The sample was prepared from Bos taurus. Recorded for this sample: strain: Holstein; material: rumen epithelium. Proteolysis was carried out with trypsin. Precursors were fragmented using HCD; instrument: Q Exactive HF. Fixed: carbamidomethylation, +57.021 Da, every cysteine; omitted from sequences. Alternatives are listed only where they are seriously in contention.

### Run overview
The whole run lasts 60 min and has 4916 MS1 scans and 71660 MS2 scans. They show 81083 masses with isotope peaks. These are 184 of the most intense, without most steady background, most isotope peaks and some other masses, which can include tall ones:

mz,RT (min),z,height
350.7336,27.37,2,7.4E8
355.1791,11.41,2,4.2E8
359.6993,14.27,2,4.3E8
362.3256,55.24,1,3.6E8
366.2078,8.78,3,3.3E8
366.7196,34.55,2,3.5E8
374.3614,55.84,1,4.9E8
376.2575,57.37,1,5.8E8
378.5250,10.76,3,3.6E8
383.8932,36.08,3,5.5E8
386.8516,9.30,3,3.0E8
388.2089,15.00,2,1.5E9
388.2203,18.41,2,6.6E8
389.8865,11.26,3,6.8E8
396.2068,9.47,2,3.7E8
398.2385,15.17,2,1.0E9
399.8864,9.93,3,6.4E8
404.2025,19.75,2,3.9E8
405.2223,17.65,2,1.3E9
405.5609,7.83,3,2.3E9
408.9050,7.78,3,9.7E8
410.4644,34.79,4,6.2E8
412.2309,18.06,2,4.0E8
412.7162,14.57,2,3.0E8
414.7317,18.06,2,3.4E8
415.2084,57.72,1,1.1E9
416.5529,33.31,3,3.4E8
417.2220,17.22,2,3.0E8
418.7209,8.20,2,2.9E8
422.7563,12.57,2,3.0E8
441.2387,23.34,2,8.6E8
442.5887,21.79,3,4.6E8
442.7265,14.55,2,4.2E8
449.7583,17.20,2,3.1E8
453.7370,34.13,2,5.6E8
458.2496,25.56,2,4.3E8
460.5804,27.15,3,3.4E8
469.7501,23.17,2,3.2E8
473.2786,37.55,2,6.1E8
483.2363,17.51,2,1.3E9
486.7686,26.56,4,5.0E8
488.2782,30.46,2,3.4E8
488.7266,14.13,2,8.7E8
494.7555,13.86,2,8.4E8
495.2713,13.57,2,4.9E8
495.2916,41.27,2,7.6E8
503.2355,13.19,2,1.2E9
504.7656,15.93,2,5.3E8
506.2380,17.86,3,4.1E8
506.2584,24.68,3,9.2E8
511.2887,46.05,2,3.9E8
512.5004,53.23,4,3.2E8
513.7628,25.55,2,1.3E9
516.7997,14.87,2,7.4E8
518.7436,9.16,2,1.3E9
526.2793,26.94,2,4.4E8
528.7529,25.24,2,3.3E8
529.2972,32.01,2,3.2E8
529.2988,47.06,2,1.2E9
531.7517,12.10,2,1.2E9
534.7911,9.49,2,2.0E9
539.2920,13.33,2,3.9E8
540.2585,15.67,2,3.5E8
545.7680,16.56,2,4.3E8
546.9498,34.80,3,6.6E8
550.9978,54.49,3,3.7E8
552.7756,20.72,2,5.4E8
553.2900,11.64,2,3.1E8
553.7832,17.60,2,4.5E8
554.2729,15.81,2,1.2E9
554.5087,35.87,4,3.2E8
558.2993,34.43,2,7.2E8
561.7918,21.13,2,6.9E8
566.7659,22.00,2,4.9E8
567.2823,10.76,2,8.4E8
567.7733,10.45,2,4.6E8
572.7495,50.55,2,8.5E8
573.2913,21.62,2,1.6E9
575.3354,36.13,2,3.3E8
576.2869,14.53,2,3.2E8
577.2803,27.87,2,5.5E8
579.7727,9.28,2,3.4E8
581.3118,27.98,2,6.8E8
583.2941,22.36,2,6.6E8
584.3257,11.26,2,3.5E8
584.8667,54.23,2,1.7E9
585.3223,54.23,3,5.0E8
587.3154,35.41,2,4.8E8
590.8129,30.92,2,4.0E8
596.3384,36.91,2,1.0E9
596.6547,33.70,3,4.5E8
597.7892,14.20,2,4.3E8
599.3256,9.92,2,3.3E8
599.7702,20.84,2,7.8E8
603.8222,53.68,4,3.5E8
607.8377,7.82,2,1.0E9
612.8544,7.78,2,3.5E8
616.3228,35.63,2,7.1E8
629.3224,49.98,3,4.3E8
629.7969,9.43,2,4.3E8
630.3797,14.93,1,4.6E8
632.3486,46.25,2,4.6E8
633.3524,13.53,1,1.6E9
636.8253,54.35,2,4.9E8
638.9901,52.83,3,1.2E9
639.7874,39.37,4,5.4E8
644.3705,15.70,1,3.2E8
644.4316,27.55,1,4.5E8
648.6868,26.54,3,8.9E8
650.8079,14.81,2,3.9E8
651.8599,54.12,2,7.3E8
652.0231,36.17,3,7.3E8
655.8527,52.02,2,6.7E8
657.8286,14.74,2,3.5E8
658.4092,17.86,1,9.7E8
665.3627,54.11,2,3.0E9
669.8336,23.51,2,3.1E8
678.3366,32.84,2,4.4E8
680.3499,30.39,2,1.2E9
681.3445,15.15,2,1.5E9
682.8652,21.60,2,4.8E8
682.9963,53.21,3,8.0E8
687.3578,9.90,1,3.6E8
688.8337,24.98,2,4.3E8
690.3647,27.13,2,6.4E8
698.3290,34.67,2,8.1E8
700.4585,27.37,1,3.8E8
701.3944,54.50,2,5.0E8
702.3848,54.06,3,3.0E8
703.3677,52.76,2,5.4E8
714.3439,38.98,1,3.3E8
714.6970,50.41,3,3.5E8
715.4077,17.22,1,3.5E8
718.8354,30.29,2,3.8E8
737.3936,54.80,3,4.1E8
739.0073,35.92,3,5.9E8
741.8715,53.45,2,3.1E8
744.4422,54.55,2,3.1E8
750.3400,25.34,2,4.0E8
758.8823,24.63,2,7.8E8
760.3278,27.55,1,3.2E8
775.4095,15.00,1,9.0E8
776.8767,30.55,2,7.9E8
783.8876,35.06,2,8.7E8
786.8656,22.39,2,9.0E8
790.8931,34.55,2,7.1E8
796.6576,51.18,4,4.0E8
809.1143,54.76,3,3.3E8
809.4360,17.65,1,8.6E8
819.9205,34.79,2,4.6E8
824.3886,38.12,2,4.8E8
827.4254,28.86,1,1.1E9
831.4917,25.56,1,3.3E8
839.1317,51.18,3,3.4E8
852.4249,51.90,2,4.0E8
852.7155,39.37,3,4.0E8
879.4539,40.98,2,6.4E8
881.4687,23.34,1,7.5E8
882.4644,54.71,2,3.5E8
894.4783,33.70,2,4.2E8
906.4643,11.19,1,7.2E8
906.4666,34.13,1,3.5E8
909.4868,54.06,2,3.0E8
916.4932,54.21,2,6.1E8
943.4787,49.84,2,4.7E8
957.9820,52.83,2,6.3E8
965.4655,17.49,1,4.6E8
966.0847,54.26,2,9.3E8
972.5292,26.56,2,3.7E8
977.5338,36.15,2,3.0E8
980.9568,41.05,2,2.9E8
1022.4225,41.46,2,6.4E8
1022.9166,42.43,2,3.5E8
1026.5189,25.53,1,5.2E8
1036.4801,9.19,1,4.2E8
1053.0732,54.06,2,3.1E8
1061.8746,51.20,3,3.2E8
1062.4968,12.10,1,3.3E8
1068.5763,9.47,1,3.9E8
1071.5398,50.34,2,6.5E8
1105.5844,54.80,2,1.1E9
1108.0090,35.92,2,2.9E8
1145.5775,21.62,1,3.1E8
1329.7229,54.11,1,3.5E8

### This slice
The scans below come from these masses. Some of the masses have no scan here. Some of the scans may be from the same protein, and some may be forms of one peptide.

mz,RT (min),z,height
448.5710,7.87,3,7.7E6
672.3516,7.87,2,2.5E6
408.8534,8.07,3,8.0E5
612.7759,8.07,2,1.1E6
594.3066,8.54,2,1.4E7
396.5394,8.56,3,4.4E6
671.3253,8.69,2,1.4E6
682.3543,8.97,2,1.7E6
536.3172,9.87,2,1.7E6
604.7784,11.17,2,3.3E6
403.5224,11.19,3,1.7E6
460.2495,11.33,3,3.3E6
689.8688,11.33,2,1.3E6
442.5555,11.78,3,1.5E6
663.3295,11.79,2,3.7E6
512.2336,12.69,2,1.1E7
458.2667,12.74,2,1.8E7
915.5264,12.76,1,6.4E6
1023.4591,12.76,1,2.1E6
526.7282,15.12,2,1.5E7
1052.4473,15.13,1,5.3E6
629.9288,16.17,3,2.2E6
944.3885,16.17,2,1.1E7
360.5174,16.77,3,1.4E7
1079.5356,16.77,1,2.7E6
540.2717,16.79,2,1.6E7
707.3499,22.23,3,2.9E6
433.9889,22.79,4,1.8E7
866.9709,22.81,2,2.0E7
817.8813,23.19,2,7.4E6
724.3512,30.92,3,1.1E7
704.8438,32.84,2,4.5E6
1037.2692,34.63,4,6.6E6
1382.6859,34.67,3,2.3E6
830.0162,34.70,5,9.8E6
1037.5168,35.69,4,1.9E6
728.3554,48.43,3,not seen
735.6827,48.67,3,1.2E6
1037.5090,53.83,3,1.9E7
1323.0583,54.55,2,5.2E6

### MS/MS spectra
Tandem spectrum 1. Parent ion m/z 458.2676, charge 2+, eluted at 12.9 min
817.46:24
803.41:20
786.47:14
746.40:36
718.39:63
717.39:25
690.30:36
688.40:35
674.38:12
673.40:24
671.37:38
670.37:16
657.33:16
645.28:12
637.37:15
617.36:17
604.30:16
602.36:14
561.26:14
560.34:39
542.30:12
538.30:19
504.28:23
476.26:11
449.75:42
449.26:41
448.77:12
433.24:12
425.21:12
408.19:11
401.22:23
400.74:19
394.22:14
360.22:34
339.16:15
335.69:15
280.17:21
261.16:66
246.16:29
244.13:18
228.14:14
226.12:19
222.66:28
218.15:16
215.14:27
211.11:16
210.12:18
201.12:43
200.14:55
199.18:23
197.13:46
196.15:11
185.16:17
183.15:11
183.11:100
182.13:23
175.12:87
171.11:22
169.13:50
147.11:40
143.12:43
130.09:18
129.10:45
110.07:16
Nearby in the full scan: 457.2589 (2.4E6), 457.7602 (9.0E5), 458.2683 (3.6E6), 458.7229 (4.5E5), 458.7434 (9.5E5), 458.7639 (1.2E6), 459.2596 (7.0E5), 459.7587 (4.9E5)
Ion assignments:
m/z 147.11: y1 +K
m/z 261.16: y2 +N
m/z 360.22: y3 +V
m/z 560.34: y5 +SL
m/z 688.40: y6 +Q
m/z 228.14: b2 +QV
m/z 129.10: y1-H2O
m/z 130.09: y1-NH3
m/z 244.13: y2-NH3
m/z 671.37: y6-NH3
m/z 335.69: y6-H2O²⁺
m/z 210.12: b2-H2O
m/z 211.11: b2-NH3
m/z 339.16: b3-NH3
m/z 425.21: b4-H2O
m/z 538.30: b5-H2O
m/z 637.37: b6-H2O
m/z 200.14: a2
m/z 449.26: prec-H2O²⁺
Putative peptide: QVQSLVNK
Assignment confidence: secure
Lower-ranked matches: -
From: Desmoplakin (DSP, E1BKT9)

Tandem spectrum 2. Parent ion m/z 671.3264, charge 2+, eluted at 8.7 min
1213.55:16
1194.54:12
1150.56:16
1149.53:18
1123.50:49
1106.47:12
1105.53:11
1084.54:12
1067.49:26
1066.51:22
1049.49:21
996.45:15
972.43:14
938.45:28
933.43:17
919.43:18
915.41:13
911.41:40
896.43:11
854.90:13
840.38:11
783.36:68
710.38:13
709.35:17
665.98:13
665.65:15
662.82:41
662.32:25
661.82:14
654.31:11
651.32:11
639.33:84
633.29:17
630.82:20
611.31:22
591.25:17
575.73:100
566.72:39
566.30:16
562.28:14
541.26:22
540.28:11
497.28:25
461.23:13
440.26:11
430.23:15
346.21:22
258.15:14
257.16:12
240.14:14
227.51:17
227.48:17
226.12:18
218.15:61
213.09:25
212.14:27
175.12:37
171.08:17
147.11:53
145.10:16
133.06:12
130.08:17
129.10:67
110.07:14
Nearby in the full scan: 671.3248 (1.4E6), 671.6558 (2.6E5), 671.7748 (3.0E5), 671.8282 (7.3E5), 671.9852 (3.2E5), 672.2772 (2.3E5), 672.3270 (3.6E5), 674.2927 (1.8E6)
Ion assignments:
m/z 147.11: y1 +K
m/z 346.21: y3 +AQ
m/z 461.23: y4 +D
m/z 562.28: y5 +T
m/z 709.35: y6 +F
m/z 938.45: y8 +TQ
m/z 1066.51: y9 +Q
m/z 1213.55: y10 +M(+15.99)
m/z 633.29: b5
m/z 996.45: b8 +FTD
m/z 1067.49: b9 +A
m/z 129.10: y1-H2O
m/z 130.08: y1-NH3
m/z 257.16: y2-H2O
m/z 258.15: y2-NH3
m/z 1049.49: y9-NH3
m/z 212.14: b2-CH4SO
m/z 639.33: prec-CH4SO²⁺
m/z 662.32: prec-H2O²⁺
m/z 662.82: prec-NH3²⁺
Putative peptide: KM(+15.99)QTQFTDAQK
Assignment confidence: secure
Lower-ranked matches: -
From: Desmoplakin (DSP, E1BKT9)

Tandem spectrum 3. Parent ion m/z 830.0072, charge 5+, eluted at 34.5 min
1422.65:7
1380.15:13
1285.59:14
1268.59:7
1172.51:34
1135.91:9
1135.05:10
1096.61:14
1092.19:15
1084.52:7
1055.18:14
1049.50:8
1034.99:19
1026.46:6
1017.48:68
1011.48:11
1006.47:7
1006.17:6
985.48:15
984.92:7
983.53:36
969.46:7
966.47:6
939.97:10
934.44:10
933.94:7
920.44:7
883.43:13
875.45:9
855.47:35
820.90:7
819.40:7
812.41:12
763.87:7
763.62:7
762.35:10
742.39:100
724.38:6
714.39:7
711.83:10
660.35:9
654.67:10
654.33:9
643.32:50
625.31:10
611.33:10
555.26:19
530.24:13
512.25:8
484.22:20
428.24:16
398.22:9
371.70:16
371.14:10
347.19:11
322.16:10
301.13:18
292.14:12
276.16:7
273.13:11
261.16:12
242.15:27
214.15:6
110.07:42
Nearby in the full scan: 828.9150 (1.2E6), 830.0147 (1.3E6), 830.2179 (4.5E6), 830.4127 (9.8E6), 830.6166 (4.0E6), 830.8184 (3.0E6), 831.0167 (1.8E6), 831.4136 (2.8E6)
Ion assignments:
m/z 261.16: y2 +NK
m/z 398.22: y3 +H
m/z 512.25: y4 +N
m/z 611.33: y5 +V
m/z 1172.51: y10
m/z 1285.59: y11 +L
m/z 1422.65: y12 +H
m/z 711.83: y12²⁺
m/z 762.35: y13²⁺ +T
m/z 883.43: y15²⁺ +EI
m/z 933.94: y16²⁺ +T
m/z 1034.99: y18²⁺ +TT
m/z 1084.52: y19²⁺ +V
m/z 1135.05: y20²⁺ +T
m/z 1380.15: y24²⁺
m/z 920.44: y24³⁺
m/z 1017.48: y27³⁺ +PGH
m/z 1055.18: y28³⁺ +L
m/z 301.13: b2 +HY
m/z 530.24: b4 +QT
m/z 643.32: b5 +L
m/z 322.16: b5²⁺
m/z 742.39: b6 +V
m/z 371.70: b6²⁺
m/z 855.47: b7 +I
m/z 428.24: b7²⁺
m/z 983.53: b8 +Q
m/z 1096.61: b9 +L
m/z 875.45: b15²⁺
m/z 660.35: b17³⁺ +QT
m/z 1026.46: y18-NH3²⁺
m/z 625.31: b5-H2O
m/z 724.38: b6-H2O
m/z 273.13: a2
m/z 714.39: a6
m/z 214.15: int(IQ-CO)
m/z 242.15: int(IQ)
m/z 292.14: int(PGH)
m/z 110.07: Imm-H
m/z 934.44: y16²⁺+i
Putative peptide: HYQTLVIQLPGHPQHQTVTTTEITHLGTCQDVNHNK
Assignment confidence: probable
Lower-ranked matches: -
From: Desmoplakin (DSP, E1BKT9)

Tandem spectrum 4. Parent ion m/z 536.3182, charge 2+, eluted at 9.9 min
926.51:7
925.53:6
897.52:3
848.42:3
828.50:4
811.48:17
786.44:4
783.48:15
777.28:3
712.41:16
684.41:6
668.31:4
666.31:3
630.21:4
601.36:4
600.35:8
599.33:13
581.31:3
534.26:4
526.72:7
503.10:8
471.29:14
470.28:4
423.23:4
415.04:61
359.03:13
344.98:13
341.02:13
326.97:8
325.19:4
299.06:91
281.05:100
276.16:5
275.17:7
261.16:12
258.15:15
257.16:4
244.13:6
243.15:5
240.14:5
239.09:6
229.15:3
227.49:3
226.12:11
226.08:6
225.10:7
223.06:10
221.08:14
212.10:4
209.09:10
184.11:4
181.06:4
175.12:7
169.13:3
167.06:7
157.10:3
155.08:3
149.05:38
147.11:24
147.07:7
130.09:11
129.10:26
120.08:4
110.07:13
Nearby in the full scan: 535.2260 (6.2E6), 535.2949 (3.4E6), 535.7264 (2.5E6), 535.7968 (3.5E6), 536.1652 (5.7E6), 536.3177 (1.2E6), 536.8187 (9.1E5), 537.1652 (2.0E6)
Ion assignments:
m/z 147.11: y1 +K
m/z 261.16: y2 +N
m/z 599.33: b5
m/z 712.41: b6 +L
m/z 811.48: b7 +V
m/z 925.53: b8 +N
m/z 129.10: y1-H2O
m/z 130.09: y1-NH3
m/z 243.15: y2-H2O
m/z 244.13: y2-NH3
m/z 897.52: y8-H2O
m/z 581.31: b5-H2O
m/z 684.41: a6
m/z 783.48: a7
Putative peptide: RQVQSLVNK
Assignment confidence: probable
Lower-ranked matches: -
From: Desmoplakin (DSP, E1BKT9)

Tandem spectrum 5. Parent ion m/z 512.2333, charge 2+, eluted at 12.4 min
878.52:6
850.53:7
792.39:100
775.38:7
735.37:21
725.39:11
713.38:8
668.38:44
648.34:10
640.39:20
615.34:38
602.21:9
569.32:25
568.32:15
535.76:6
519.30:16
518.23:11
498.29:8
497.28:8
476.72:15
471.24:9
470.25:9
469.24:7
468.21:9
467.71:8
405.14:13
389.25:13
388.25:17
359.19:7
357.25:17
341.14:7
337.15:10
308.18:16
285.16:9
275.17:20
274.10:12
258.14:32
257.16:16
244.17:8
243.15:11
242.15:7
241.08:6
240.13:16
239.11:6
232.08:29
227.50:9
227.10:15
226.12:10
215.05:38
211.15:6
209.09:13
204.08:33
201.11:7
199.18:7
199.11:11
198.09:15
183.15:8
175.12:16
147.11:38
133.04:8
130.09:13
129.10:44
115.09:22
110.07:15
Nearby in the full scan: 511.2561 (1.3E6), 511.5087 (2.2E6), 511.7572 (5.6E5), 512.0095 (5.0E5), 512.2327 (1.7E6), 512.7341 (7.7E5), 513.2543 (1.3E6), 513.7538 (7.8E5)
Ion assignments:
m/z 147.11: y1 +K
m/z 275.17: y2 +Q
m/z 388.25: y3 +L
m/z 519.30: y4 +M
m/z 648.34: y5 +E
m/z 735.37: y6 +S
m/z 792.39: y7 +G
m/z 476.72: y8²⁺ +C
m/z 232.08: b2 +AC
m/z 129.10: y1-H2O
m/z 130.09: y1-NH3
m/z 257.16: y2-H2O
m/z 258.14: y2-NH3
m/z 775.38: y7-NH3
m/z 467.71: y8-H2O²⁺
m/z 468.21: y8-NH3²⁺
m/z 204.08: a2
m/z 274.10: int(GSE)
m/z 405.14: int(GSEM)
m/z 133.04: Imm-C(cam)
Putative peptide: ACGSEMLQK
Assignment confidence: secure
Lower-ranked matches: -
From: Desmoplakin (DSP, E1BKT9)
Likely also present: KETKPEPMEEDLPENKK, charge 4, m/z 511.26; its peaks: b3 359.19, y3 389.25, y5 615.34, b6 713.38

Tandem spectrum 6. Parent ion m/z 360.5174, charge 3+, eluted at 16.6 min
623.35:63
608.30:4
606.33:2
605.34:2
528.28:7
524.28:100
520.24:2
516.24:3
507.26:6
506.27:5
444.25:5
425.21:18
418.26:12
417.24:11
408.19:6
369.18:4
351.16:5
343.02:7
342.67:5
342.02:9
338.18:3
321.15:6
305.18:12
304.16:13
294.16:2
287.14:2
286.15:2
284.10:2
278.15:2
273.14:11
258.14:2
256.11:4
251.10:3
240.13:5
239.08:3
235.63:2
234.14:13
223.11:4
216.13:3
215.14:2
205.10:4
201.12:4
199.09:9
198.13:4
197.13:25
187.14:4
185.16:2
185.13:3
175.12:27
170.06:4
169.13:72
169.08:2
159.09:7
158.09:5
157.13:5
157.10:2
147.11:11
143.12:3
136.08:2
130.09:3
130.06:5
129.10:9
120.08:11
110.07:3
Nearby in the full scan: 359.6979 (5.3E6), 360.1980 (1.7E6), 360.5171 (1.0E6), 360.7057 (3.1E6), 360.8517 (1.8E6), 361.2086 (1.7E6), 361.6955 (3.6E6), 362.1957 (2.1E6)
Ion assignments:
m/z 175.12: y1 +R
m/z 304.16: y2 +E
m/z 417.24: y3 +I
m/z 258.14: b2 +EK
m/z 158.09: y1-NH3
m/z 287.14: y2-NH3
m/z 528.28: y4-H2O
m/z 240.13: b2-H2O
m/z 369.18: b3-H2O
m/z 516.24: b4-H2O
m/z 120.08: Imm-F
Putative peptide: EKEFEIER
Assignment confidence: probable
Lower-ranked matches: -
From: Desmoplakin (DSP, E1BKT9)

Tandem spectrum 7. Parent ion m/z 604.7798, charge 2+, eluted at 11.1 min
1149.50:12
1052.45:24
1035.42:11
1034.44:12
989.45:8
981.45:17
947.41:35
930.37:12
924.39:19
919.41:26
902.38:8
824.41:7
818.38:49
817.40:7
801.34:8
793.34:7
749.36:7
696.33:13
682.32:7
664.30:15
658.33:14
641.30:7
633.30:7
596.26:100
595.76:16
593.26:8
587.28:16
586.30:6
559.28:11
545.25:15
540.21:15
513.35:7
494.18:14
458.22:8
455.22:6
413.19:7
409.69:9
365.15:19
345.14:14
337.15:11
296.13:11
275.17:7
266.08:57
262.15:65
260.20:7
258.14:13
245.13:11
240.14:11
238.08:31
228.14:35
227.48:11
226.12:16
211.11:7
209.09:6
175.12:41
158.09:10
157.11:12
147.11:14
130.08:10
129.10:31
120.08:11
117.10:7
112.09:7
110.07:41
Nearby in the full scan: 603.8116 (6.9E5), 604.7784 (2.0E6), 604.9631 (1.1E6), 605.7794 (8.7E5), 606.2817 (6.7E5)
Ion assignments:
m/z 175.12: y1 +R
m/z 262.15: y2 +S
m/z 664.30: y5 +LCE
m/z 793.34: y6 +E
m/z 924.39: y7 +M
m/z 1052.45: y8 +Q
m/z 545.25: b4
m/z 658.33: b5 +L
m/z 409.69: b6²⁺ +C
m/z 947.41: b7 +E
m/z 1034.44: b8 +S
m/z 157.11: y1-H2O
m/z 158.09: y1-NH3
m/z 245.13: y2-NH3
m/z 1035.42: y8-NH3
m/z 641.30: b5-NH3
m/z 801.34: b6-NH3
m/z 930.37: b7-NH3
m/z 919.41: a7
m/z 596.26: prec-NH3²⁺
m/z 112.09: Imm-R-NH3
Putative peptide: RQMELCESR
Assignment confidence: secure
Lower-ranked matches: -
From: Desmoplakin (DSP, E1BKT9)

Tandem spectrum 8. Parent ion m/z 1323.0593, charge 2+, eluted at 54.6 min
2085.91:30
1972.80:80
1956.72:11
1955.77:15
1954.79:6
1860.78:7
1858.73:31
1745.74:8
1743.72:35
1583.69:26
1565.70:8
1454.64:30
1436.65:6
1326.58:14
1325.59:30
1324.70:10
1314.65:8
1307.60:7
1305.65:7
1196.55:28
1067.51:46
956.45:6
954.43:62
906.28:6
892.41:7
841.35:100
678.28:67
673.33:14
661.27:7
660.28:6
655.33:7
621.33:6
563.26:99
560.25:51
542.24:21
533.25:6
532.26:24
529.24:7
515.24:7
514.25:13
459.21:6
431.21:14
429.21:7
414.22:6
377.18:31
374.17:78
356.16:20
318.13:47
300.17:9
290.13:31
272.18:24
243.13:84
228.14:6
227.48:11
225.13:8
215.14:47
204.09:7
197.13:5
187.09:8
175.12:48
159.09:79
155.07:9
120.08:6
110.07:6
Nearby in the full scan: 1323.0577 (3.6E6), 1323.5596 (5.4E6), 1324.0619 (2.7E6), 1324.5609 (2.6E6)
Ion assignments:
m/z 175.12: y1 +R
m/z 377.18: y3 +SD
m/z 563.26: y4 +W
m/z 678.28: y5 +D
m/z 841.35: y6 +Y
m/z 954.43: y7 +L
m/z 1067.51: y8 +L
m/z 1196.55: y9 +E
m/z 1325.59: y10 +E
m/z 1454.64: y11 +E
m/z 1583.69: y12 +E
m/z 1743.72: y13 +C
m/z 1858.73: y14 +D
m/z 243.13: b2 +EI
m/z 374.17: b3 +M
m/z 560.25: b4 +W
m/z 673.33: b5 +I
m/z 1954.79: y15-H2O
m/z 1955.77: y15-NH3
m/z 225.13: b2-H2O
m/z 356.16: b3-H2O
m/z 542.24: b4-H2O
m/z 655.33: b5-H2O
m/z 215.14: a2
m/z 532.26: a4
m/z 272.18: int(WI-CO)
m/z 290.13: int(MW-CO)
m/z 300.17: int(WI)
m/z 318.13: int(MW)
m/z 414.22: int(WIN)
m/z 431.21: int(IMW)
m/z 529.24: int(WIND)
m/z 159.09: Imm-W
Putative peptide: EIMWINDCEEEELLYDWSDR
Assignment confidence: secure
Lower-ranked matches: -
From: Desmoplakin (DSP, E1BKT9)

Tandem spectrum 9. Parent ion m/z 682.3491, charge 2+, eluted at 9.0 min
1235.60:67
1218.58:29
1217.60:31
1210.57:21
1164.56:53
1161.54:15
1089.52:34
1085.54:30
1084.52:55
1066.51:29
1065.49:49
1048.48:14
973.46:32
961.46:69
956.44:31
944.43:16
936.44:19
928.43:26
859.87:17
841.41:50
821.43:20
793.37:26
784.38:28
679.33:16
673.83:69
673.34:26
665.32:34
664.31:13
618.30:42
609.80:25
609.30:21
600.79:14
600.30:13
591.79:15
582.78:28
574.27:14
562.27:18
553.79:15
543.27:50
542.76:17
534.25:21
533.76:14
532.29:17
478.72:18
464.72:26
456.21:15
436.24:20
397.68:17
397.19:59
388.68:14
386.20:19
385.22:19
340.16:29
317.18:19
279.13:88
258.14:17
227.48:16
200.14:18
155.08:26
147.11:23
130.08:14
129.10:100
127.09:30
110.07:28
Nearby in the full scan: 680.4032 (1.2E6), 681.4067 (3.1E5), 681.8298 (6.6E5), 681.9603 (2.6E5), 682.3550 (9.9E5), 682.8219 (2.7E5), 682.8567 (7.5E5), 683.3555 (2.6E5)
Ion assignments:
m/z 147.11: y1 +K
m/z 665.32: y5
m/z 821.43: y6 +R
m/z 936.44: y7 +D
m/z 1065.49: y8 +E
m/z 1164.56: y9 +V
m/z 582.78: y9²⁺
m/z 1235.60: y10 +A
m/z 618.30: y10²⁺
m/z 200.14: b2 +KA
m/z 543.27: b5 +VED
m/z 961.46: b8 +RFD
m/z 1089.52: b9 +Q
m/z 1217.60: b10 +Q
m/z 609.30: b10²⁺
m/z 129.10: y1-H2O
m/z 130.08: y1-NH3
m/z 258.14: y2-NH3
m/z 385.22: y3-H2O
m/z 386.20: y3-NH3
m/z 1048.48: y8-NH3
m/z 574.27: y9-NH3²⁺
m/z 1218.58: y10-NH3
m/z 944.43: b8-NH3
m/z 600.30: b10-H2O²⁺
m/z 600.79: b10-NH3²⁺
m/z 673.34: prec-H2O²⁺
m/z 673.83: prec-NH3²⁺
m/z 609.80: b10²⁺+i
Putative peptide: KAVEDRFDQQK
Assignment confidence: secure
Lower-ranked matches: -
From: Desmoplakin (DSP, E1BKT9)

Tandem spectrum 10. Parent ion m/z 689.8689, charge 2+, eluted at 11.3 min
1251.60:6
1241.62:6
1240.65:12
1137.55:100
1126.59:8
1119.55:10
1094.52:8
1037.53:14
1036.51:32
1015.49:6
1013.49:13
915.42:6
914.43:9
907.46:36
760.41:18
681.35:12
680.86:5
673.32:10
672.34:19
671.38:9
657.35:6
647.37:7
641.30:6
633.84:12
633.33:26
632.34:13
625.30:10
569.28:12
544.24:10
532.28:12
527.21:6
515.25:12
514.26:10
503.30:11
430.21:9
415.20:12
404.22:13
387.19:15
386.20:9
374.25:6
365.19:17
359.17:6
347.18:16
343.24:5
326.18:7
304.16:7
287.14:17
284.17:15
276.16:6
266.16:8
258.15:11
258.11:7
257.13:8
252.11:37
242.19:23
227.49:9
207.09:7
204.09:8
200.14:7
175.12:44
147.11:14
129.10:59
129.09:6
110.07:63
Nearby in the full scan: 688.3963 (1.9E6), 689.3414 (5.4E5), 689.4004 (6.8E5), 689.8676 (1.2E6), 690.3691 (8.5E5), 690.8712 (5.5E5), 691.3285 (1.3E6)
Ion assignments:
m/z 175.12: y1 +R
m/z 374.25: y3 +AK
m/z 503.30: y4 +E
m/z 632.34: y5 +E
m/z 760.41: y6 +Q
m/z 907.46: y7 +F
m/z 1036.51: y8 +E
m/z 1137.55: y9 +T
m/z 569.28: y9²⁺
m/z 633.33: y10²⁺ +K
m/z 242.19: b2 +LK
m/z 343.24: b3 +T
m/z 1119.55: y9-H2O
m/z 365.19: b6-H2O²⁺
m/z 430.21: b7-NH3²⁺
m/z 680.86: prec-H2O²⁺
m/z 681.35: prec-NH3²⁺
Putative peptide: LKTEFQEEAKR
Assignment confidence: secure
Lower-ranked matches: -
From: Desmoplakin (DSP, E1BKT9)

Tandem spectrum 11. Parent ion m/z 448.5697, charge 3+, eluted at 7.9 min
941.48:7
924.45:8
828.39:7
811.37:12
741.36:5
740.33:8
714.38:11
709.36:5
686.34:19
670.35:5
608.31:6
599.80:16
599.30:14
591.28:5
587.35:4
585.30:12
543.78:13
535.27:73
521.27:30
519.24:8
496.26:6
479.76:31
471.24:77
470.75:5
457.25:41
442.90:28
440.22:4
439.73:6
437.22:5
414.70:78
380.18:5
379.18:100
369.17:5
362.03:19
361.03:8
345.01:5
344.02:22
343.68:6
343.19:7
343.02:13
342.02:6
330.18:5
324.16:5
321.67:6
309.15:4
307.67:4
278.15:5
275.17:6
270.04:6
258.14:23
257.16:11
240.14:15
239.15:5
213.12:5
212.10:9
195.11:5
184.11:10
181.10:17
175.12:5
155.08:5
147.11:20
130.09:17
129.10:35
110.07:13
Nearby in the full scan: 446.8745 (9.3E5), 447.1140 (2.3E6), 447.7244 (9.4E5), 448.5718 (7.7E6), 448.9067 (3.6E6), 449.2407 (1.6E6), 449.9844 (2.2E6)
Ion assignments:
m/z 147.11: y1 +K
m/z 275.17: y2 +Q
m/z 587.35: y5 +ALQ
m/z 321.67: b5²⁺
m/z 379.18: b6²⁺ +D
m/z 828.39: b7 +A
m/z 414.70: b7²⁺
m/z 941.48: b8 +L
m/z 471.24: b8²⁺
m/z 535.27: b9²⁺ +Q
m/z 599.30: b10²⁺ +Q
m/z 129.10: y1-H2O
m/z 130.09: y1-NH3
m/z 257.16: y2-H2O
m/z 258.14: y2-NH3
m/z 585.30: y10-H2O²⁺
m/z 496.26: b4-NH3
m/z 740.33: b6-NH3
m/z 811.37: b7-NH3
m/z 924.45: b8-NH3
m/z 442.90: prec-NH3³⁺
m/z 599.80: b10²⁺+i
Putative peptide: RRAEEDALQQK
Assignment confidence: secure
Lower-ranked matches: -
From: Desmoplakin (DSP, E1BKT9)

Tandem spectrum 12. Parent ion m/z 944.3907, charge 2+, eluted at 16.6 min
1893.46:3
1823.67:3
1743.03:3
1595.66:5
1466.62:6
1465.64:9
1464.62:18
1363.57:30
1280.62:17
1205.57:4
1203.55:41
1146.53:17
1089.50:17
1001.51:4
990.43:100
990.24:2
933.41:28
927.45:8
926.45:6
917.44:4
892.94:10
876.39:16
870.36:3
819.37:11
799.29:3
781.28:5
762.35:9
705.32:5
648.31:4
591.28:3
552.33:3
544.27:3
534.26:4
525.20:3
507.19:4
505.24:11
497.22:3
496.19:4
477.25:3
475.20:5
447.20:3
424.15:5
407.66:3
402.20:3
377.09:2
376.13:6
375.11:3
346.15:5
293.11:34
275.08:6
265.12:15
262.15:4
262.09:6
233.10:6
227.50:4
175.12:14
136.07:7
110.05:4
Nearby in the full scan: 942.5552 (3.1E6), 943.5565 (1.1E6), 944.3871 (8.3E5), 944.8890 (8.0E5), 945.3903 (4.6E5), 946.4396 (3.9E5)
Ion assignments:
m/z 175.12: y1 +R
m/z 262.15: y2 +S
m/z 477.25: y5 +GGT
m/z 534.26: y6 +G
m/z 591.28: y7 +G
m/z 648.31: y8 +G
m/z 705.32: y9 +G
m/z 762.35: y10 +G
m/z 819.37: y11 +G
m/z 876.39: y12 +G
m/z 933.41: y13 +G
m/z 990.43: y14 +G
m/z 1089.50: y15 +V
m/z 1146.53: y16 +G
m/z 1203.55: y17 +G
m/z 1363.57: y18 +C
m/z 1464.62: y19 +T
m/z 1595.66: y20 +M
m/z 293.11: b2 +YE
m/z 424.15: b3 +M
m/z 525.20: b4 +T
m/z 507.19: b4-H2O
m/z 265.12: a2
m/z 233.10: int(MT)
m/z 262.09: int(TC)
m/z 275.08: int(CGG)
m/z 376.13: int(TCGG)
m/z 136.07: Imm-Y
Putative peptide: YEMTCGGVGGGGGGGGGGGTSR
Assignment confidence: secure
Lower-ranked matches: -
From: Desmoplakin (DSP, E1BKT9)

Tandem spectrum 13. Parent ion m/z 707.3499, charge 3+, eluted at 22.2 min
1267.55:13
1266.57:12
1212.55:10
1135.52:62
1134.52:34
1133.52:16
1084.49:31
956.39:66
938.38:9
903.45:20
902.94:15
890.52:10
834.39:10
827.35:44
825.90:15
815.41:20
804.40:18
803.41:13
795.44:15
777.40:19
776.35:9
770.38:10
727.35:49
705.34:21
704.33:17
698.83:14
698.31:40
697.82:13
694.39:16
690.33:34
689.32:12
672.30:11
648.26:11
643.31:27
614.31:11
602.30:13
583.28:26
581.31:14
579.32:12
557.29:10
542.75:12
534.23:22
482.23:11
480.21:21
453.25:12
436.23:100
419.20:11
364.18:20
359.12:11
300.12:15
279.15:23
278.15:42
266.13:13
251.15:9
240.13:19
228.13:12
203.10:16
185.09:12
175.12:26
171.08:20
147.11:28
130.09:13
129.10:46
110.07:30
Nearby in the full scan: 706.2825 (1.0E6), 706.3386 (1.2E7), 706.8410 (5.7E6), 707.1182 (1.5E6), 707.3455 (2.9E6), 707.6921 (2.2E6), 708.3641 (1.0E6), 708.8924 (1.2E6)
Ion assignments:
m/z 175.12: y1 +R
m/z 583.28: y5
m/z 698.31: y6 +D
m/z 827.35: y7 +E
m/z 956.39: y8 +E
m/z 1084.49: y9 +K
m/z 542.75: y9²⁺
m/z 1212.55: y10 +Q
m/z 770.38: y13²⁺ +LTL
m/z 902.94: y15²⁺ +HQ
m/z 602.30: y15³⁺
m/z 203.10: b2 +TT
m/z 453.25: b4 +IH
m/z 581.31: b5 +Q
m/z 694.39: b6 +L
m/z 795.44: b7 +T
m/z 938.38: y8-H2O
m/z 534.23: y9-NH3²⁺
m/z 705.34: y12-NH3²⁺
m/z 825.90: y14-NH3²⁺
m/z 185.09: b2-H2O
m/z 890.52: b8-H2O
m/z 110.07: Imm-H
Putative peptide: TTIHQLTLQKEEDTSGYR
Assignment confidence: probable
Lower-ranked matches: -
From: Desmoplakin (DSP, E1BKT9)
Likely also present: RFDDAVVQSDMK, charge 2, m/z 705.84; its peaks: y1 147.11, y2 278.15, b3 419.20, y4 480.21, b7 803.41, b10 1133.52

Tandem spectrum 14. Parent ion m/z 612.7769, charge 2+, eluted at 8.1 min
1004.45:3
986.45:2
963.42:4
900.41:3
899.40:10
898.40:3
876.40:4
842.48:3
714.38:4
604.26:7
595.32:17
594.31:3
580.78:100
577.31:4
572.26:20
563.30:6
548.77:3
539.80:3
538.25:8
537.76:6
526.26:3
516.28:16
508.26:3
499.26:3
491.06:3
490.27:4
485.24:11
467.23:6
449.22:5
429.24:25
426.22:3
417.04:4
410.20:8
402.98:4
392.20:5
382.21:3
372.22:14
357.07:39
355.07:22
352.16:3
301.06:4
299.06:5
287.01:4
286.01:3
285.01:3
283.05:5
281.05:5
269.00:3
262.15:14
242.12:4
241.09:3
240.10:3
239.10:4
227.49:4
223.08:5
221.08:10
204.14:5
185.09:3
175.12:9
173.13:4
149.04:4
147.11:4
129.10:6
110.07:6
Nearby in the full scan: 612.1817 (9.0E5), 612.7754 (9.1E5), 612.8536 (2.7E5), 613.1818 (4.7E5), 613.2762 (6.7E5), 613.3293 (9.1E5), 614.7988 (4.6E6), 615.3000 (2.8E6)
Compared with scan 7, this peptide measures about 15.99 Da heavier. Recurring here: that scan's y1 and y2. Shifted by that mass: that scan's b7 to 963.42.
Ion assignments:
m/z 175.12: y1 +R
m/z 262.15: y2 +S
m/z 963.42: b7
m/z 1004.45: y8-CH4SO
m/z 580.78: prec-CH4SO²⁺
m/z 604.26: prec-NH3²⁺
Putative peptide: RQM(+15.99)ELCESR
Assignment confidence: probable
Lower-ranked matches: -
From: Desmoplakin (DSP, E1BKT9)

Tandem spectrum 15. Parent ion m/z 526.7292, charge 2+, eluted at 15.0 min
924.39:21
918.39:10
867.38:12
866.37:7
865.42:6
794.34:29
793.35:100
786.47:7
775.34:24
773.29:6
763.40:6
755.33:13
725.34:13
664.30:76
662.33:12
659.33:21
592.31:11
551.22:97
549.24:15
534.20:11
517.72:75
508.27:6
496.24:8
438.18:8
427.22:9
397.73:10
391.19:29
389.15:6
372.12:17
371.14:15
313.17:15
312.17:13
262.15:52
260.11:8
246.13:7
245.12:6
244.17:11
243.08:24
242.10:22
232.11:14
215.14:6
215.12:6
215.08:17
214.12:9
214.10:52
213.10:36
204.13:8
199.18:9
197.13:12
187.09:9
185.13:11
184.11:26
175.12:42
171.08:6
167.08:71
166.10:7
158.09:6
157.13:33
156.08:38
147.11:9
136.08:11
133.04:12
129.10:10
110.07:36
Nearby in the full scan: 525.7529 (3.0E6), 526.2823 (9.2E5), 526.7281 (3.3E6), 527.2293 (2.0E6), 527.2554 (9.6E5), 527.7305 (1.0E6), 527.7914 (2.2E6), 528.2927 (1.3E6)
Compared with scan 7, the neutral mass is about 156.10 Da lighter. Shared peaks include scan 7's y1, y2, y5, y6 and y7. Moved by the same mass: that scan's b4 to 389.15 (b3 here).
Ion assignments:
m/z 175.12: y1 +R
m/z 262.15: y2 +S
m/z 391.19: y3 +E
m/z 551.22: y4 +C
m/z 664.30: y5 +L
m/z 793.35: y6 +E
m/z 924.39: y7 +M
m/z 260.11: b2 +QM
m/z 389.15: b3 +E
m/z 158.09: y1-NH3
m/z 245.12: y2-NH3
m/z 534.20: y4-NH3
m/z 775.34: y6-H2O
m/z 242.10: b2-H2O
m/z 243.08: b2-NH3
m/z 371.14: b3-H2O
m/z 372.12: b3-NH3
m/z 773.29: b6-H2O
m/z 232.11: a2
m/z 517.72: prec-H2O²⁺
m/z 133.04: Imm-C(cam)
Putative peptide: QMELCESR
Assignment confidence: secure
Lower-ranked matches: -
From: Desmoplakin (DSP, E1BKT9)

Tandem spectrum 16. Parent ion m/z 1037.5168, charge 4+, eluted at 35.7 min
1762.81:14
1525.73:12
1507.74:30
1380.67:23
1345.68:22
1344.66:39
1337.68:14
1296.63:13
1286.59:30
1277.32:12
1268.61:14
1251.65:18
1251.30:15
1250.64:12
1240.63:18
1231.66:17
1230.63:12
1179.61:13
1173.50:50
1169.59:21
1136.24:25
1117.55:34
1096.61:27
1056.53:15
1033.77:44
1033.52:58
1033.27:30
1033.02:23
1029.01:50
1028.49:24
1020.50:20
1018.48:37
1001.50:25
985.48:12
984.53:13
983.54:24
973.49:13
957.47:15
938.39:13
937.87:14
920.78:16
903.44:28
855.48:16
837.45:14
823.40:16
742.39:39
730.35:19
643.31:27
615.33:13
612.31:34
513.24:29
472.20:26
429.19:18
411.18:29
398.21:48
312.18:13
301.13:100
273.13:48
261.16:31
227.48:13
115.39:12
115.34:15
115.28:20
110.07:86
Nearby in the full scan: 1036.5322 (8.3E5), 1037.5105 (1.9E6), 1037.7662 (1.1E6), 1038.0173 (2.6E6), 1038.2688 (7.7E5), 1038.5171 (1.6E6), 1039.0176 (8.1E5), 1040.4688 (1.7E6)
Against scan 3, the neutral mass is about 1.04 Da heavier. Shared peaks include that scan's b2, b5, b6, b7, b8, b9, y2 and y3. Shifted by that mass, divided by the ion's charge: that scan's y24²⁺ to 1380.67, y24³⁺ to 920.78.
Ion assignments:
m/z 261.16: y2 +NK
m/z 398.21: y3 +H
m/z 513.24: y4 +N(+0.98)
m/z 612.31: y5 +V
m/z 1173.50: y10
m/z 1286.59: y11 +L
m/z 1380.67: y24²⁺
m/z 920.78: y24³⁺
m/z 985.48: y26³⁺ +GH
m/z 301.13: b2 +HY
m/z 429.19: b3 +Q
m/z 643.31: b5 +TL
m/z 742.39: b6 +V
m/z 855.48: b7 +I
m/z 983.54: b8 +Q
m/z 1096.61: b9 +L
m/z 411.18: b3-H2O
m/z 837.45: b7-H2O
m/z 273.13: a2
m/z 615.33: a5
m/z 1033.02: prec-H2O⁴⁺
m/z 1033.27: prec-NH3⁴⁺
m/z 110.07: Imm-H
m/z 1033.52: prec-NH3⁴⁺+i
m/z 1033.77: prec-NH3⁴⁺+2i
Putative peptide: HYQTLVIQLPGHPQHQTVTTTEITHLGTCQDVN(+0.98)HNK
Assignment confidence: probable
Lower-ranked matches: -
From: Desmoplakin (DSP, E1BKT9)

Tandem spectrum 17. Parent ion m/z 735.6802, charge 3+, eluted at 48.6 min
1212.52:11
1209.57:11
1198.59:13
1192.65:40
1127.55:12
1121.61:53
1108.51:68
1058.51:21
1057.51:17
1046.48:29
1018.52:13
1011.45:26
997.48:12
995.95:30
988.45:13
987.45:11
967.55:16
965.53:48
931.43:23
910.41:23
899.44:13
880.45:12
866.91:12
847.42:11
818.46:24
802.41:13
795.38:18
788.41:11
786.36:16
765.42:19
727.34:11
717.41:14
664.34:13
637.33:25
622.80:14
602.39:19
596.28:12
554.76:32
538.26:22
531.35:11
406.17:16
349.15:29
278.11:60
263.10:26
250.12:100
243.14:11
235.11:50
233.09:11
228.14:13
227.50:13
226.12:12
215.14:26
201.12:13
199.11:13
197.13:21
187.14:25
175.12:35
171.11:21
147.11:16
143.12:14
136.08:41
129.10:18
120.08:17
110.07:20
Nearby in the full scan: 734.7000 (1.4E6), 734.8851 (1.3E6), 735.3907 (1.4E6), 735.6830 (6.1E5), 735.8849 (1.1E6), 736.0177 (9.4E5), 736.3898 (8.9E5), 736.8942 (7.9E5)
Ion assignments:
m/z 175.12: y1 +R
m/z 538.26: y4 +EAY
m/z 637.33: y5 +V
m/z 765.42: y6 +K
m/z 880.45: y7 +D
m/z 866.91: y14²⁺
m/z 931.43: y15²⁺ +E
m/z 995.95: y16²⁺ +E
m/z 1046.48: y17²⁺ +T
m/z 215.14: b2 +LT
m/z 987.45: y16-NH3²⁺
m/z 197.13: b2-H2O
m/z 187.14: a2
m/z 136.08: Imm-Y
Putative peptide: LTEEETVCLDLDKVEAYR with a sodium ion in place of a proton (+21.982 Da); the site is not settled
Assignment confidence: probable
Lower-ranked matches: -
From: Desmoplakin (DSP, E1BKT9)

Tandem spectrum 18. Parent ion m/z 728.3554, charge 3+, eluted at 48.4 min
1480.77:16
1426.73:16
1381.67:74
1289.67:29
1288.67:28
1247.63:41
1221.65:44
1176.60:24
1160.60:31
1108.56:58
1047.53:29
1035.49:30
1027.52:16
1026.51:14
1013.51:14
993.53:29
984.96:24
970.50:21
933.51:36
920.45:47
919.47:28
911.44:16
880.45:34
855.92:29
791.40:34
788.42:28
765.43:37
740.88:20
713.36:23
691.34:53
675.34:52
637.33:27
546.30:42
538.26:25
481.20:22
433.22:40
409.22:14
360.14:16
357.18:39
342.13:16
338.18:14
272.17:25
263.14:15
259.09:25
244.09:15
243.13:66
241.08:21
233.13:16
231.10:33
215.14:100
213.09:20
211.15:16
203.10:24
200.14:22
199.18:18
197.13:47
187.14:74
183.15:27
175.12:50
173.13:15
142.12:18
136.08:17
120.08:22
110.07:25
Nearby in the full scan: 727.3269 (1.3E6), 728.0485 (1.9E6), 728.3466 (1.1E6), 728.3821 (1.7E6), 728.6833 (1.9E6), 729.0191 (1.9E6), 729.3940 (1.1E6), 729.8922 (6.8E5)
Compared with scan 17, the neutral mass is about 21.97 Da lighter. The peaks in common include that scan's b2, y1, y4, y5, y6 and y7. Shifted by that mass, divided by the ion's charge: scan 17's y14²⁺ to 855.92, y15²⁺ to 920.45, y16²⁺ to 984.96, y17²⁺ to 1035.49.
Ion assignments:
m/z 175.12: y1 +R
m/z 338.18: y2 +Y
m/z 409.22: y3 +A
m/z 538.26: y4 +E
m/z 637.33: y5 +V
m/z 765.43: y6 +K
m/z 880.45: y7 +D
m/z 993.53: y8 +L
m/z 1108.56: y9 +D
m/z 1221.65: y10 +L
m/z 1381.67: y11 +C
m/z 691.34: y11²⁺
m/z 740.88: y12²⁺ +V
m/z 791.40: y13²⁺ +T
m/z 855.92: y14²⁺ +E
m/z 920.45: y15²⁺ +E
m/z 984.96: y16²⁺ +E
m/z 1035.49: y17²⁺ +T
m/z 215.14: b2 +LT
m/z 911.44: y15-H2O²⁺
m/z 197.13: b2-H2O
m/z 187.14: a2
m/z 203.10: int(TE-CO)
m/z 213.09: int(TE-H2O)
m/z 231.10: int(TE)
m/z 241.08: int(EE-H2O)
m/z 259.09: int(EE)
m/z 342.13: int(TEE-H2O)
m/z 360.14: int(TEE)
m/z 136.08: Imm-Y
Putative peptide: LTEEETVCLDLDKVEAYR
Assignment confidence: secure
Lower-ranked matches: -
From: Desmoplakin (DSP, E1BKT9)
Likely also present: IENISSLHQLQMLELGSNR, charge 3, m/z 728.05; its peaks: b2 243.13, b3 357.18, y4 433.22, y5 546.30, y6 675.34, y7 788.42, y8 919.47, y9 1047.53, y10 1160.60, y11 1288.67

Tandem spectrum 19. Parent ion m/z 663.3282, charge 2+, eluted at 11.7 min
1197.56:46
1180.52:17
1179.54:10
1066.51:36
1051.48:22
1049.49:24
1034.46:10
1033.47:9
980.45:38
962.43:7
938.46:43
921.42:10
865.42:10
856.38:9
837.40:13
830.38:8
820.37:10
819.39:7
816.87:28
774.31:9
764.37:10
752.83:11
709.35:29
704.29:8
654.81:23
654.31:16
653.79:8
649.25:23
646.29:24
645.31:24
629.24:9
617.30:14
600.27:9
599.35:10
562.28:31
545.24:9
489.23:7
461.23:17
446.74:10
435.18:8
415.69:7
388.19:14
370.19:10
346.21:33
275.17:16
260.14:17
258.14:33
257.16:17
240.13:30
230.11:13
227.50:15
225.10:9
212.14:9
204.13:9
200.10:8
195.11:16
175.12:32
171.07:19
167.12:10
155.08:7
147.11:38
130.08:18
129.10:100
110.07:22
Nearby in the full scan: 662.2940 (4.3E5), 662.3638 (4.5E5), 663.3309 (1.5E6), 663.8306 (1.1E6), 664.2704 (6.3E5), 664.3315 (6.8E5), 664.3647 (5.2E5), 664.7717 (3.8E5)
Relative to scan 2, this peptide measures about 16.00 Da lighter. The peaks in common include that scan's y1, y3, y4, y5, y6, y8 and y9. Moved by the same mass: scan 2's b5 to 617.30, b8 to 980.45, b9 to 1051.48, y10 to 1197.56.
Ion assignments:
m/z 147.11: y1 +K
m/z 275.17: y2 +Q
m/z 346.21: y3 +A
m/z 461.23: y4 +D
m/z 562.28: y5 +T
m/z 709.35: y6 +F
m/z 837.40: y7 +Q
m/z 938.46: y8 +T
m/z 1066.51: y9 +Q
m/z 1197.56: y10 +M
m/z 260.14: b2 +KM
m/z 388.19: b3 +Q
m/z 617.30: b5 +TQ
m/z 764.37: b6 +F
m/z 865.42: b7 +T
m/z 980.45: b8 +D
m/z 1051.48: b9 +A
m/z 1179.54: b10 +Q
m/z 129.10: y1-H2O
m/z 130.08: y1-NH3
m/z 257.16: y2-H2O
m/z 258.14: y2-NH3
m/z 545.24: y5-NH3
m/z 819.39: y7-H2O
m/z 820.37: y7-NH3
m/z 921.42: y8-NH3
m/z 1049.49: y9-NH3
m/z 1180.52: y10-NH3
m/z 370.19: b3-H2O
m/z 600.27: b5-NH3
m/z 962.43: b8-H2O
m/z 1033.47: b9-H2O
m/z 1034.46: b9-NH3
m/z 654.31: prec-H2O²⁺
m/z 654.81: prec-NH3²⁺
m/z 200.10: int(AQ)
m/z 230.11: int(QT)
Putative peptide: KMQTQFTDAQK
Assignment confidence: secure
Lower-ranked matches: -
From: Desmoplakin (DSP, E1BKT9)

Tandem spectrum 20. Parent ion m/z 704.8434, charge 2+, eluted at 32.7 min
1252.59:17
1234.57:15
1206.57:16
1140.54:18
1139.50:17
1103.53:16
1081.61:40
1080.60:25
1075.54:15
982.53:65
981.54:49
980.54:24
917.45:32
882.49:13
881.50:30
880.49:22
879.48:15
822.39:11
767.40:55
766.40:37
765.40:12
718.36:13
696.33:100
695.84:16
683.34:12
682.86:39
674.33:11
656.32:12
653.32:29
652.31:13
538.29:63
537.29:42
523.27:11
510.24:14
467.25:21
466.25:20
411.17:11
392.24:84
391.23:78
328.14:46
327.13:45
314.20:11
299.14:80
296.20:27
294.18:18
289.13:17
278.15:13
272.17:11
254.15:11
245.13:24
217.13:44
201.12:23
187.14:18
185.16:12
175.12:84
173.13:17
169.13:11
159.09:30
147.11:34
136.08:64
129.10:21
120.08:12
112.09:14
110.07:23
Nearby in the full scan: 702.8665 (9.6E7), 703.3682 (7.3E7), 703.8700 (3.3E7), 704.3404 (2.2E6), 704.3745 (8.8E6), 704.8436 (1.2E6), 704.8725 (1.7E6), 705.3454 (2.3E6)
Ion assignments:
m/z 175.12: y1 +R
m/z 822.39: y6
m/z 1139.50: y9 +TSE
m/z 1252.59: y10 +L
m/z 917.45: b8
m/z 1103.53: b9 +W
m/z 1234.57: b10 +M
m/z 289.13: y2-NH3
m/z 1075.54: a9
m/z 1206.57: a10
m/z 695.84: prec-H2O²⁺
m/z 696.33: prec-NH3²⁺
m/z 112.09: Imm-R-NH3
m/z 159.09: Imm-W
Putative peptide: RLTSECLGWMR
Assignment confidence: secure
Lower-ranked matches: -
From: Desmoplakin (DSP, E1BKT9)

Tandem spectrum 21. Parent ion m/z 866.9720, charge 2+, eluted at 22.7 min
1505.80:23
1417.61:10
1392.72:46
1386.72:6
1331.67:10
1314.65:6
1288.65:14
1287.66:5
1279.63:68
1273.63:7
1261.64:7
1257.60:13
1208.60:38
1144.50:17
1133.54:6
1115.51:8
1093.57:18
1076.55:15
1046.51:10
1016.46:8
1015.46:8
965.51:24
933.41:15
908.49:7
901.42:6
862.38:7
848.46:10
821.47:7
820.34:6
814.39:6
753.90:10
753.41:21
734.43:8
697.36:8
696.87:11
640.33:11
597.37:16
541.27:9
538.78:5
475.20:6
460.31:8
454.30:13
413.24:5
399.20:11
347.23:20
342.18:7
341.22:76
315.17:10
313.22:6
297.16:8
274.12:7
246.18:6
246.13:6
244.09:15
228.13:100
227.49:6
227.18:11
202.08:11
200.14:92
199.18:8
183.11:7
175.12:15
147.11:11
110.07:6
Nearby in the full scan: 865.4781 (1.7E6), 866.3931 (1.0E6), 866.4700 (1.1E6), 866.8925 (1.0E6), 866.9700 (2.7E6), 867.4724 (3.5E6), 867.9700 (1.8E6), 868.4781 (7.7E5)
Ion assignments:
m/z 147.11: y1 +K
m/z 246.18: y2 +V
m/z 347.23: y3 +T
m/z 460.31: y4 +I
m/z 597.37: y5 +H
m/z 734.43: y6 +H
m/z 821.47: y7 +S
m/z 908.49: y8 +S
m/z 965.51: y9 +G
m/z 1093.57: y10 +Q
m/z 1208.60: y11 +D
m/z 1279.63: y12 +A
m/z 640.33: y12²⁺
m/z 1392.72: y13 +L
m/z 696.87: y13²⁺
m/z 1505.80: y14 +L
m/z 753.41: y14²⁺
m/z 228.13: b2 +NI
m/z 341.22: b3 +L
m/z 454.30: b4 +L
m/z 1273.63: b12
m/z 1386.72: b13 +I
m/z 1076.55: y10-NH3
m/z 538.78: y10-NH3²⁺
m/z 1261.64: y12-H2O
m/z 200.14: a2
m/z 313.22: a3
m/z 199.18: int(IL-CO)
m/z 227.18: int(IL)
m/z 244.09: int(DQ)
m/z 413.24: int(LLAD)
m/z 110.07: Imm-H
Putative peptide: NILLADQGSSHHITVK
Assignment confidence: secure
Lower-ranked matches: -
From: Desmoplakin (DSP, E1BKT9)
Likely also present: NSLCIENSCIAAHDK, charge 2, m/z 866.39; its peaks: b2 202.08, b3 315.17, y3 399.20, b4 475.20, y5 541.27, y7 814.39, y8 901.42, y9 1015.46, y10 1144.50, y11 1257.60, y12 1417.61

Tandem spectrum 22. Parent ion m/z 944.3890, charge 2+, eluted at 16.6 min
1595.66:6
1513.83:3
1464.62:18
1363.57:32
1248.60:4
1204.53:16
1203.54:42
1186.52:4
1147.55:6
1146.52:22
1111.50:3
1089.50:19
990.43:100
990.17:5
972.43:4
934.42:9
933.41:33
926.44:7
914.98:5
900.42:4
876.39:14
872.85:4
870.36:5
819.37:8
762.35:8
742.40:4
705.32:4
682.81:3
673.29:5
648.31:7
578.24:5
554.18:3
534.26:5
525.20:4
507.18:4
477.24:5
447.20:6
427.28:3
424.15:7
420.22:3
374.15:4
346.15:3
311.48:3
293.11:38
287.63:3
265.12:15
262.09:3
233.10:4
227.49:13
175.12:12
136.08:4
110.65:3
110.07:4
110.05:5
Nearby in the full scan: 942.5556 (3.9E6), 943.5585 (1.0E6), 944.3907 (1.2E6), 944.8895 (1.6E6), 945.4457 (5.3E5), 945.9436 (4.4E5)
The same precursor as scan 12 and at about the same time. Shared peaks include scan 12's y13, y14, y15, y16, y17, y18, y19 and y20.
Ion assignments:
m/z 175.12: y1 +R
m/z 420.22: y4 +GTS
m/z 477.24: y5 +G
m/z 534.26: y6 +G
m/z 648.31: y8 +GG
m/z 705.32: y9 +G
m/z 762.35: y10 +G
m/z 819.37: y11 +G
m/z 876.39: y12 +G
m/z 933.41: y13 +G
m/z 990.43: y14 +G
m/z 1089.50: y15 +V
m/z 1146.52: y16 +G
m/z 1203.54: y17 +G
m/z 1363.57: y18 +C
m/z 1464.62: y19 +T
m/z 1595.66: y20 +M
m/z 293.11: b2 +YE
m/z 424.15: b3 +M
m/z 525.20: b4 +T
m/z 972.43: y14-H2O
m/z 1186.52: y17-NH3
m/z 673.29: y18-H2O²⁺
m/z 507.18: b4-H2O
m/z 265.12: a2
m/z 233.10: int(MT)
m/z 262.09: int(TC)
m/z 374.15: int(CGGV)
m/z 136.08: Imm-Y
Putative peptide: YEMTCGGVGGGGGGGGGGGTSR
Assignment confidence: secure
Lower-ranked matches: -
From: Desmoplakin (DSP, E1BKT9)

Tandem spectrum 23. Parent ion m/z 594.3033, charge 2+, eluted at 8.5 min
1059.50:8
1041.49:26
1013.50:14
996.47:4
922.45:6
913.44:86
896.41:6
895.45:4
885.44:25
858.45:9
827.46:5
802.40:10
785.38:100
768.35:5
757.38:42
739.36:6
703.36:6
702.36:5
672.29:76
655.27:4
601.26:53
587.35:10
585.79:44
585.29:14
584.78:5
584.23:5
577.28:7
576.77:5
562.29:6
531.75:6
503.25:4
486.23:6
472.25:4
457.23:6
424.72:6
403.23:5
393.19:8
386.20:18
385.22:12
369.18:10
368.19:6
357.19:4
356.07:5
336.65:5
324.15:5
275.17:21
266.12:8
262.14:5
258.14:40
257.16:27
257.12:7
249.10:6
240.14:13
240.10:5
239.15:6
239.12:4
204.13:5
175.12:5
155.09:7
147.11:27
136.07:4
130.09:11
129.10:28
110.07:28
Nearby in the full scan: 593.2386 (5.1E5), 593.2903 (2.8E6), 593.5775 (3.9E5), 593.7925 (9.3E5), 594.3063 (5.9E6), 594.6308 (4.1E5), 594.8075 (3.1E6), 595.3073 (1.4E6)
Against scan 11, this peptide measures about 156.10 Da lighter. The peaks in common include scan 11's y1, y2 and y5. Shifted by that mass, divided by the ion's charge: scan 11's b7 to 672.29 (b6 here), b7²⁺ to 336.65 (b6²⁺ here), b8 to 785.38 (b7 here), b8²⁺ to 393.19 (b7²⁺ here).
Ion assignments:
m/z 147.11: y1 +K
m/z 275.17: y2 +Q
m/z 403.23: y3 +Q
m/z 587.35: y5 +AL
m/z 357.19: b3 +RAE
m/z 486.23: b4 +E
m/z 601.26: b5 +D
m/z 672.29: b6 +A
m/z 336.65: b6²⁺
m/z 785.38: b7 +L
m/z 393.19: b7²⁺
m/z 913.44: b8 +Q
m/z 1041.49: b9 +Q
m/z 129.10: y1-H2O
m/z 130.09: y1-NH3
m/z 257.16: y2-H2O
m/z 258.14: y2-NH3
m/z 385.22: y3-H2O
m/z 386.20: y3-NH3
m/z 1013.50: y9-H2O
m/z 584.23: b5-NH3
m/z 655.27: b6-NH3
m/z 768.35: b7-NH3
m/z 896.41: b8-NH3
m/z 757.38: a7
m/z 885.44: a8
m/z 585.29: prec-H2O²⁺
m/z 585.79: prec-NH3²⁺
m/z 257.12: int(QQ)
Putative peptide: RAEEDALQQK
Assignment confidence: secure
Lower-ranked matches: -
From: Desmoplakin (DSP, E1BKT9)

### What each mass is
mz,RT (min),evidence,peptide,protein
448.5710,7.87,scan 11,RRAEEDALQQK,DSP
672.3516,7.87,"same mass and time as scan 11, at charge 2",RRAEEDALQQK,DSP
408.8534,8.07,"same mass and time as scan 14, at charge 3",RQM(+15.99)ELCESR,DSP
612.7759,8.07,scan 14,RQM(+15.99)ELCESR,DSP
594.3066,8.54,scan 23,RAEEDALQQK,DSP
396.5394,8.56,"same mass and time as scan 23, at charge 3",RAEEDALQQK,DSP
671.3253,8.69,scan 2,KM(+15.99)QTQFTDAQK,DSP
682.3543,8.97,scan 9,KAVEDRFDQQK,DSP
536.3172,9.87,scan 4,RQVQSLVNK,DSP
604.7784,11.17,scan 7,RQMELCESR,DSP
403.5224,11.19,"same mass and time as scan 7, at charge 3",RQMELCESR,DSP
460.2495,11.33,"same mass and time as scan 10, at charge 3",LKTEFQEEAKR,DSP
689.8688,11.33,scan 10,LKTEFQEEAKR,DSP
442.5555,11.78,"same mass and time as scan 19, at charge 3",KMQTQFTDAQK,DSP
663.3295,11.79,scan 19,KMQTQFTDAQK,DSP
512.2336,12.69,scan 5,ACGSEMLQK,DSP
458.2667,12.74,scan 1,QVQSLVNK,DSP
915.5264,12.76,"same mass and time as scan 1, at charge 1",QVQSLVNK,DSP
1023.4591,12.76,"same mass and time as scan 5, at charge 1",ACGSEMLQK,DSP
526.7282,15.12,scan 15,QMELCESR,DSP
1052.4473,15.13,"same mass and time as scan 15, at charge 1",QMELCESR,DSP
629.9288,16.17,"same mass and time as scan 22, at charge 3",YEMTCGGVGGGGGGGGGGGTSR,DSP
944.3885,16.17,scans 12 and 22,YEMTCGGVGGGGGGGGGGGTSR,DSP
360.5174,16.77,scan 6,EKEFEIER,DSP
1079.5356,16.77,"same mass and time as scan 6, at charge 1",EKEFEIER,DSP
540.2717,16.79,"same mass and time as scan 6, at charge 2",EKEFEIER,DSP
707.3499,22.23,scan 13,TTIHQLTLQKEEDTSGYR,DSP
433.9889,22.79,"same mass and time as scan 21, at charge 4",NILLADQGSSHHITVK,DSP
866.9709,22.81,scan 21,NILLADQGSSHHITVK,DSP
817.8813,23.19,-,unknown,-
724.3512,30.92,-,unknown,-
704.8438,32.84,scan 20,RLTSECLGWMR,DSP
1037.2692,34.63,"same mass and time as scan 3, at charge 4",HYQTLVIQLPGHPQHQTVTTTEITHLGTCQDVNHNK,DSP
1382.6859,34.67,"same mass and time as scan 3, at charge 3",HYQTLVIQLPGHPQHQTVTTTEITHLGTCQDVNHNK,DSP
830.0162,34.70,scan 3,HYQTLVIQLPGHPQHQTVTTTEITHLGTCQDVNHNK,DSP
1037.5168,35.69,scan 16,HYQTLVIQLPGHPQHQTVTTTEITHLGTCQDVN(+0.98)HNK,DSP
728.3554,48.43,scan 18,LTEEETVCLDLDKVEAYR,DSP
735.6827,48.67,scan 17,"LTEEETVCLDLDKVEAYR plus a sodium ion in place of a proton (+21.982 Da), site not determined",DSP
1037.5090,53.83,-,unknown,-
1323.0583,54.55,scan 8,EIMWINDCEEEELLYDWSDR,DSP

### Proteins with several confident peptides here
- Scans 1, 2, 3, 4, 5, 6, 7, 8, 9, 10, 11, 12, 13, 14, 15, 16, 17, 18, 19, 20, 21, 22 and 23: 18 peptides of Desmoplakin (DSP, E1BKT9). These scans cover residues 28-49, 196-206, 292-311, 443-451, 617-663, 687-695, 700-715, 801-818, 1136-1146, 1176-1183, 1278-1297, 1340-1350 and 1385-1402 of its 2889 residues.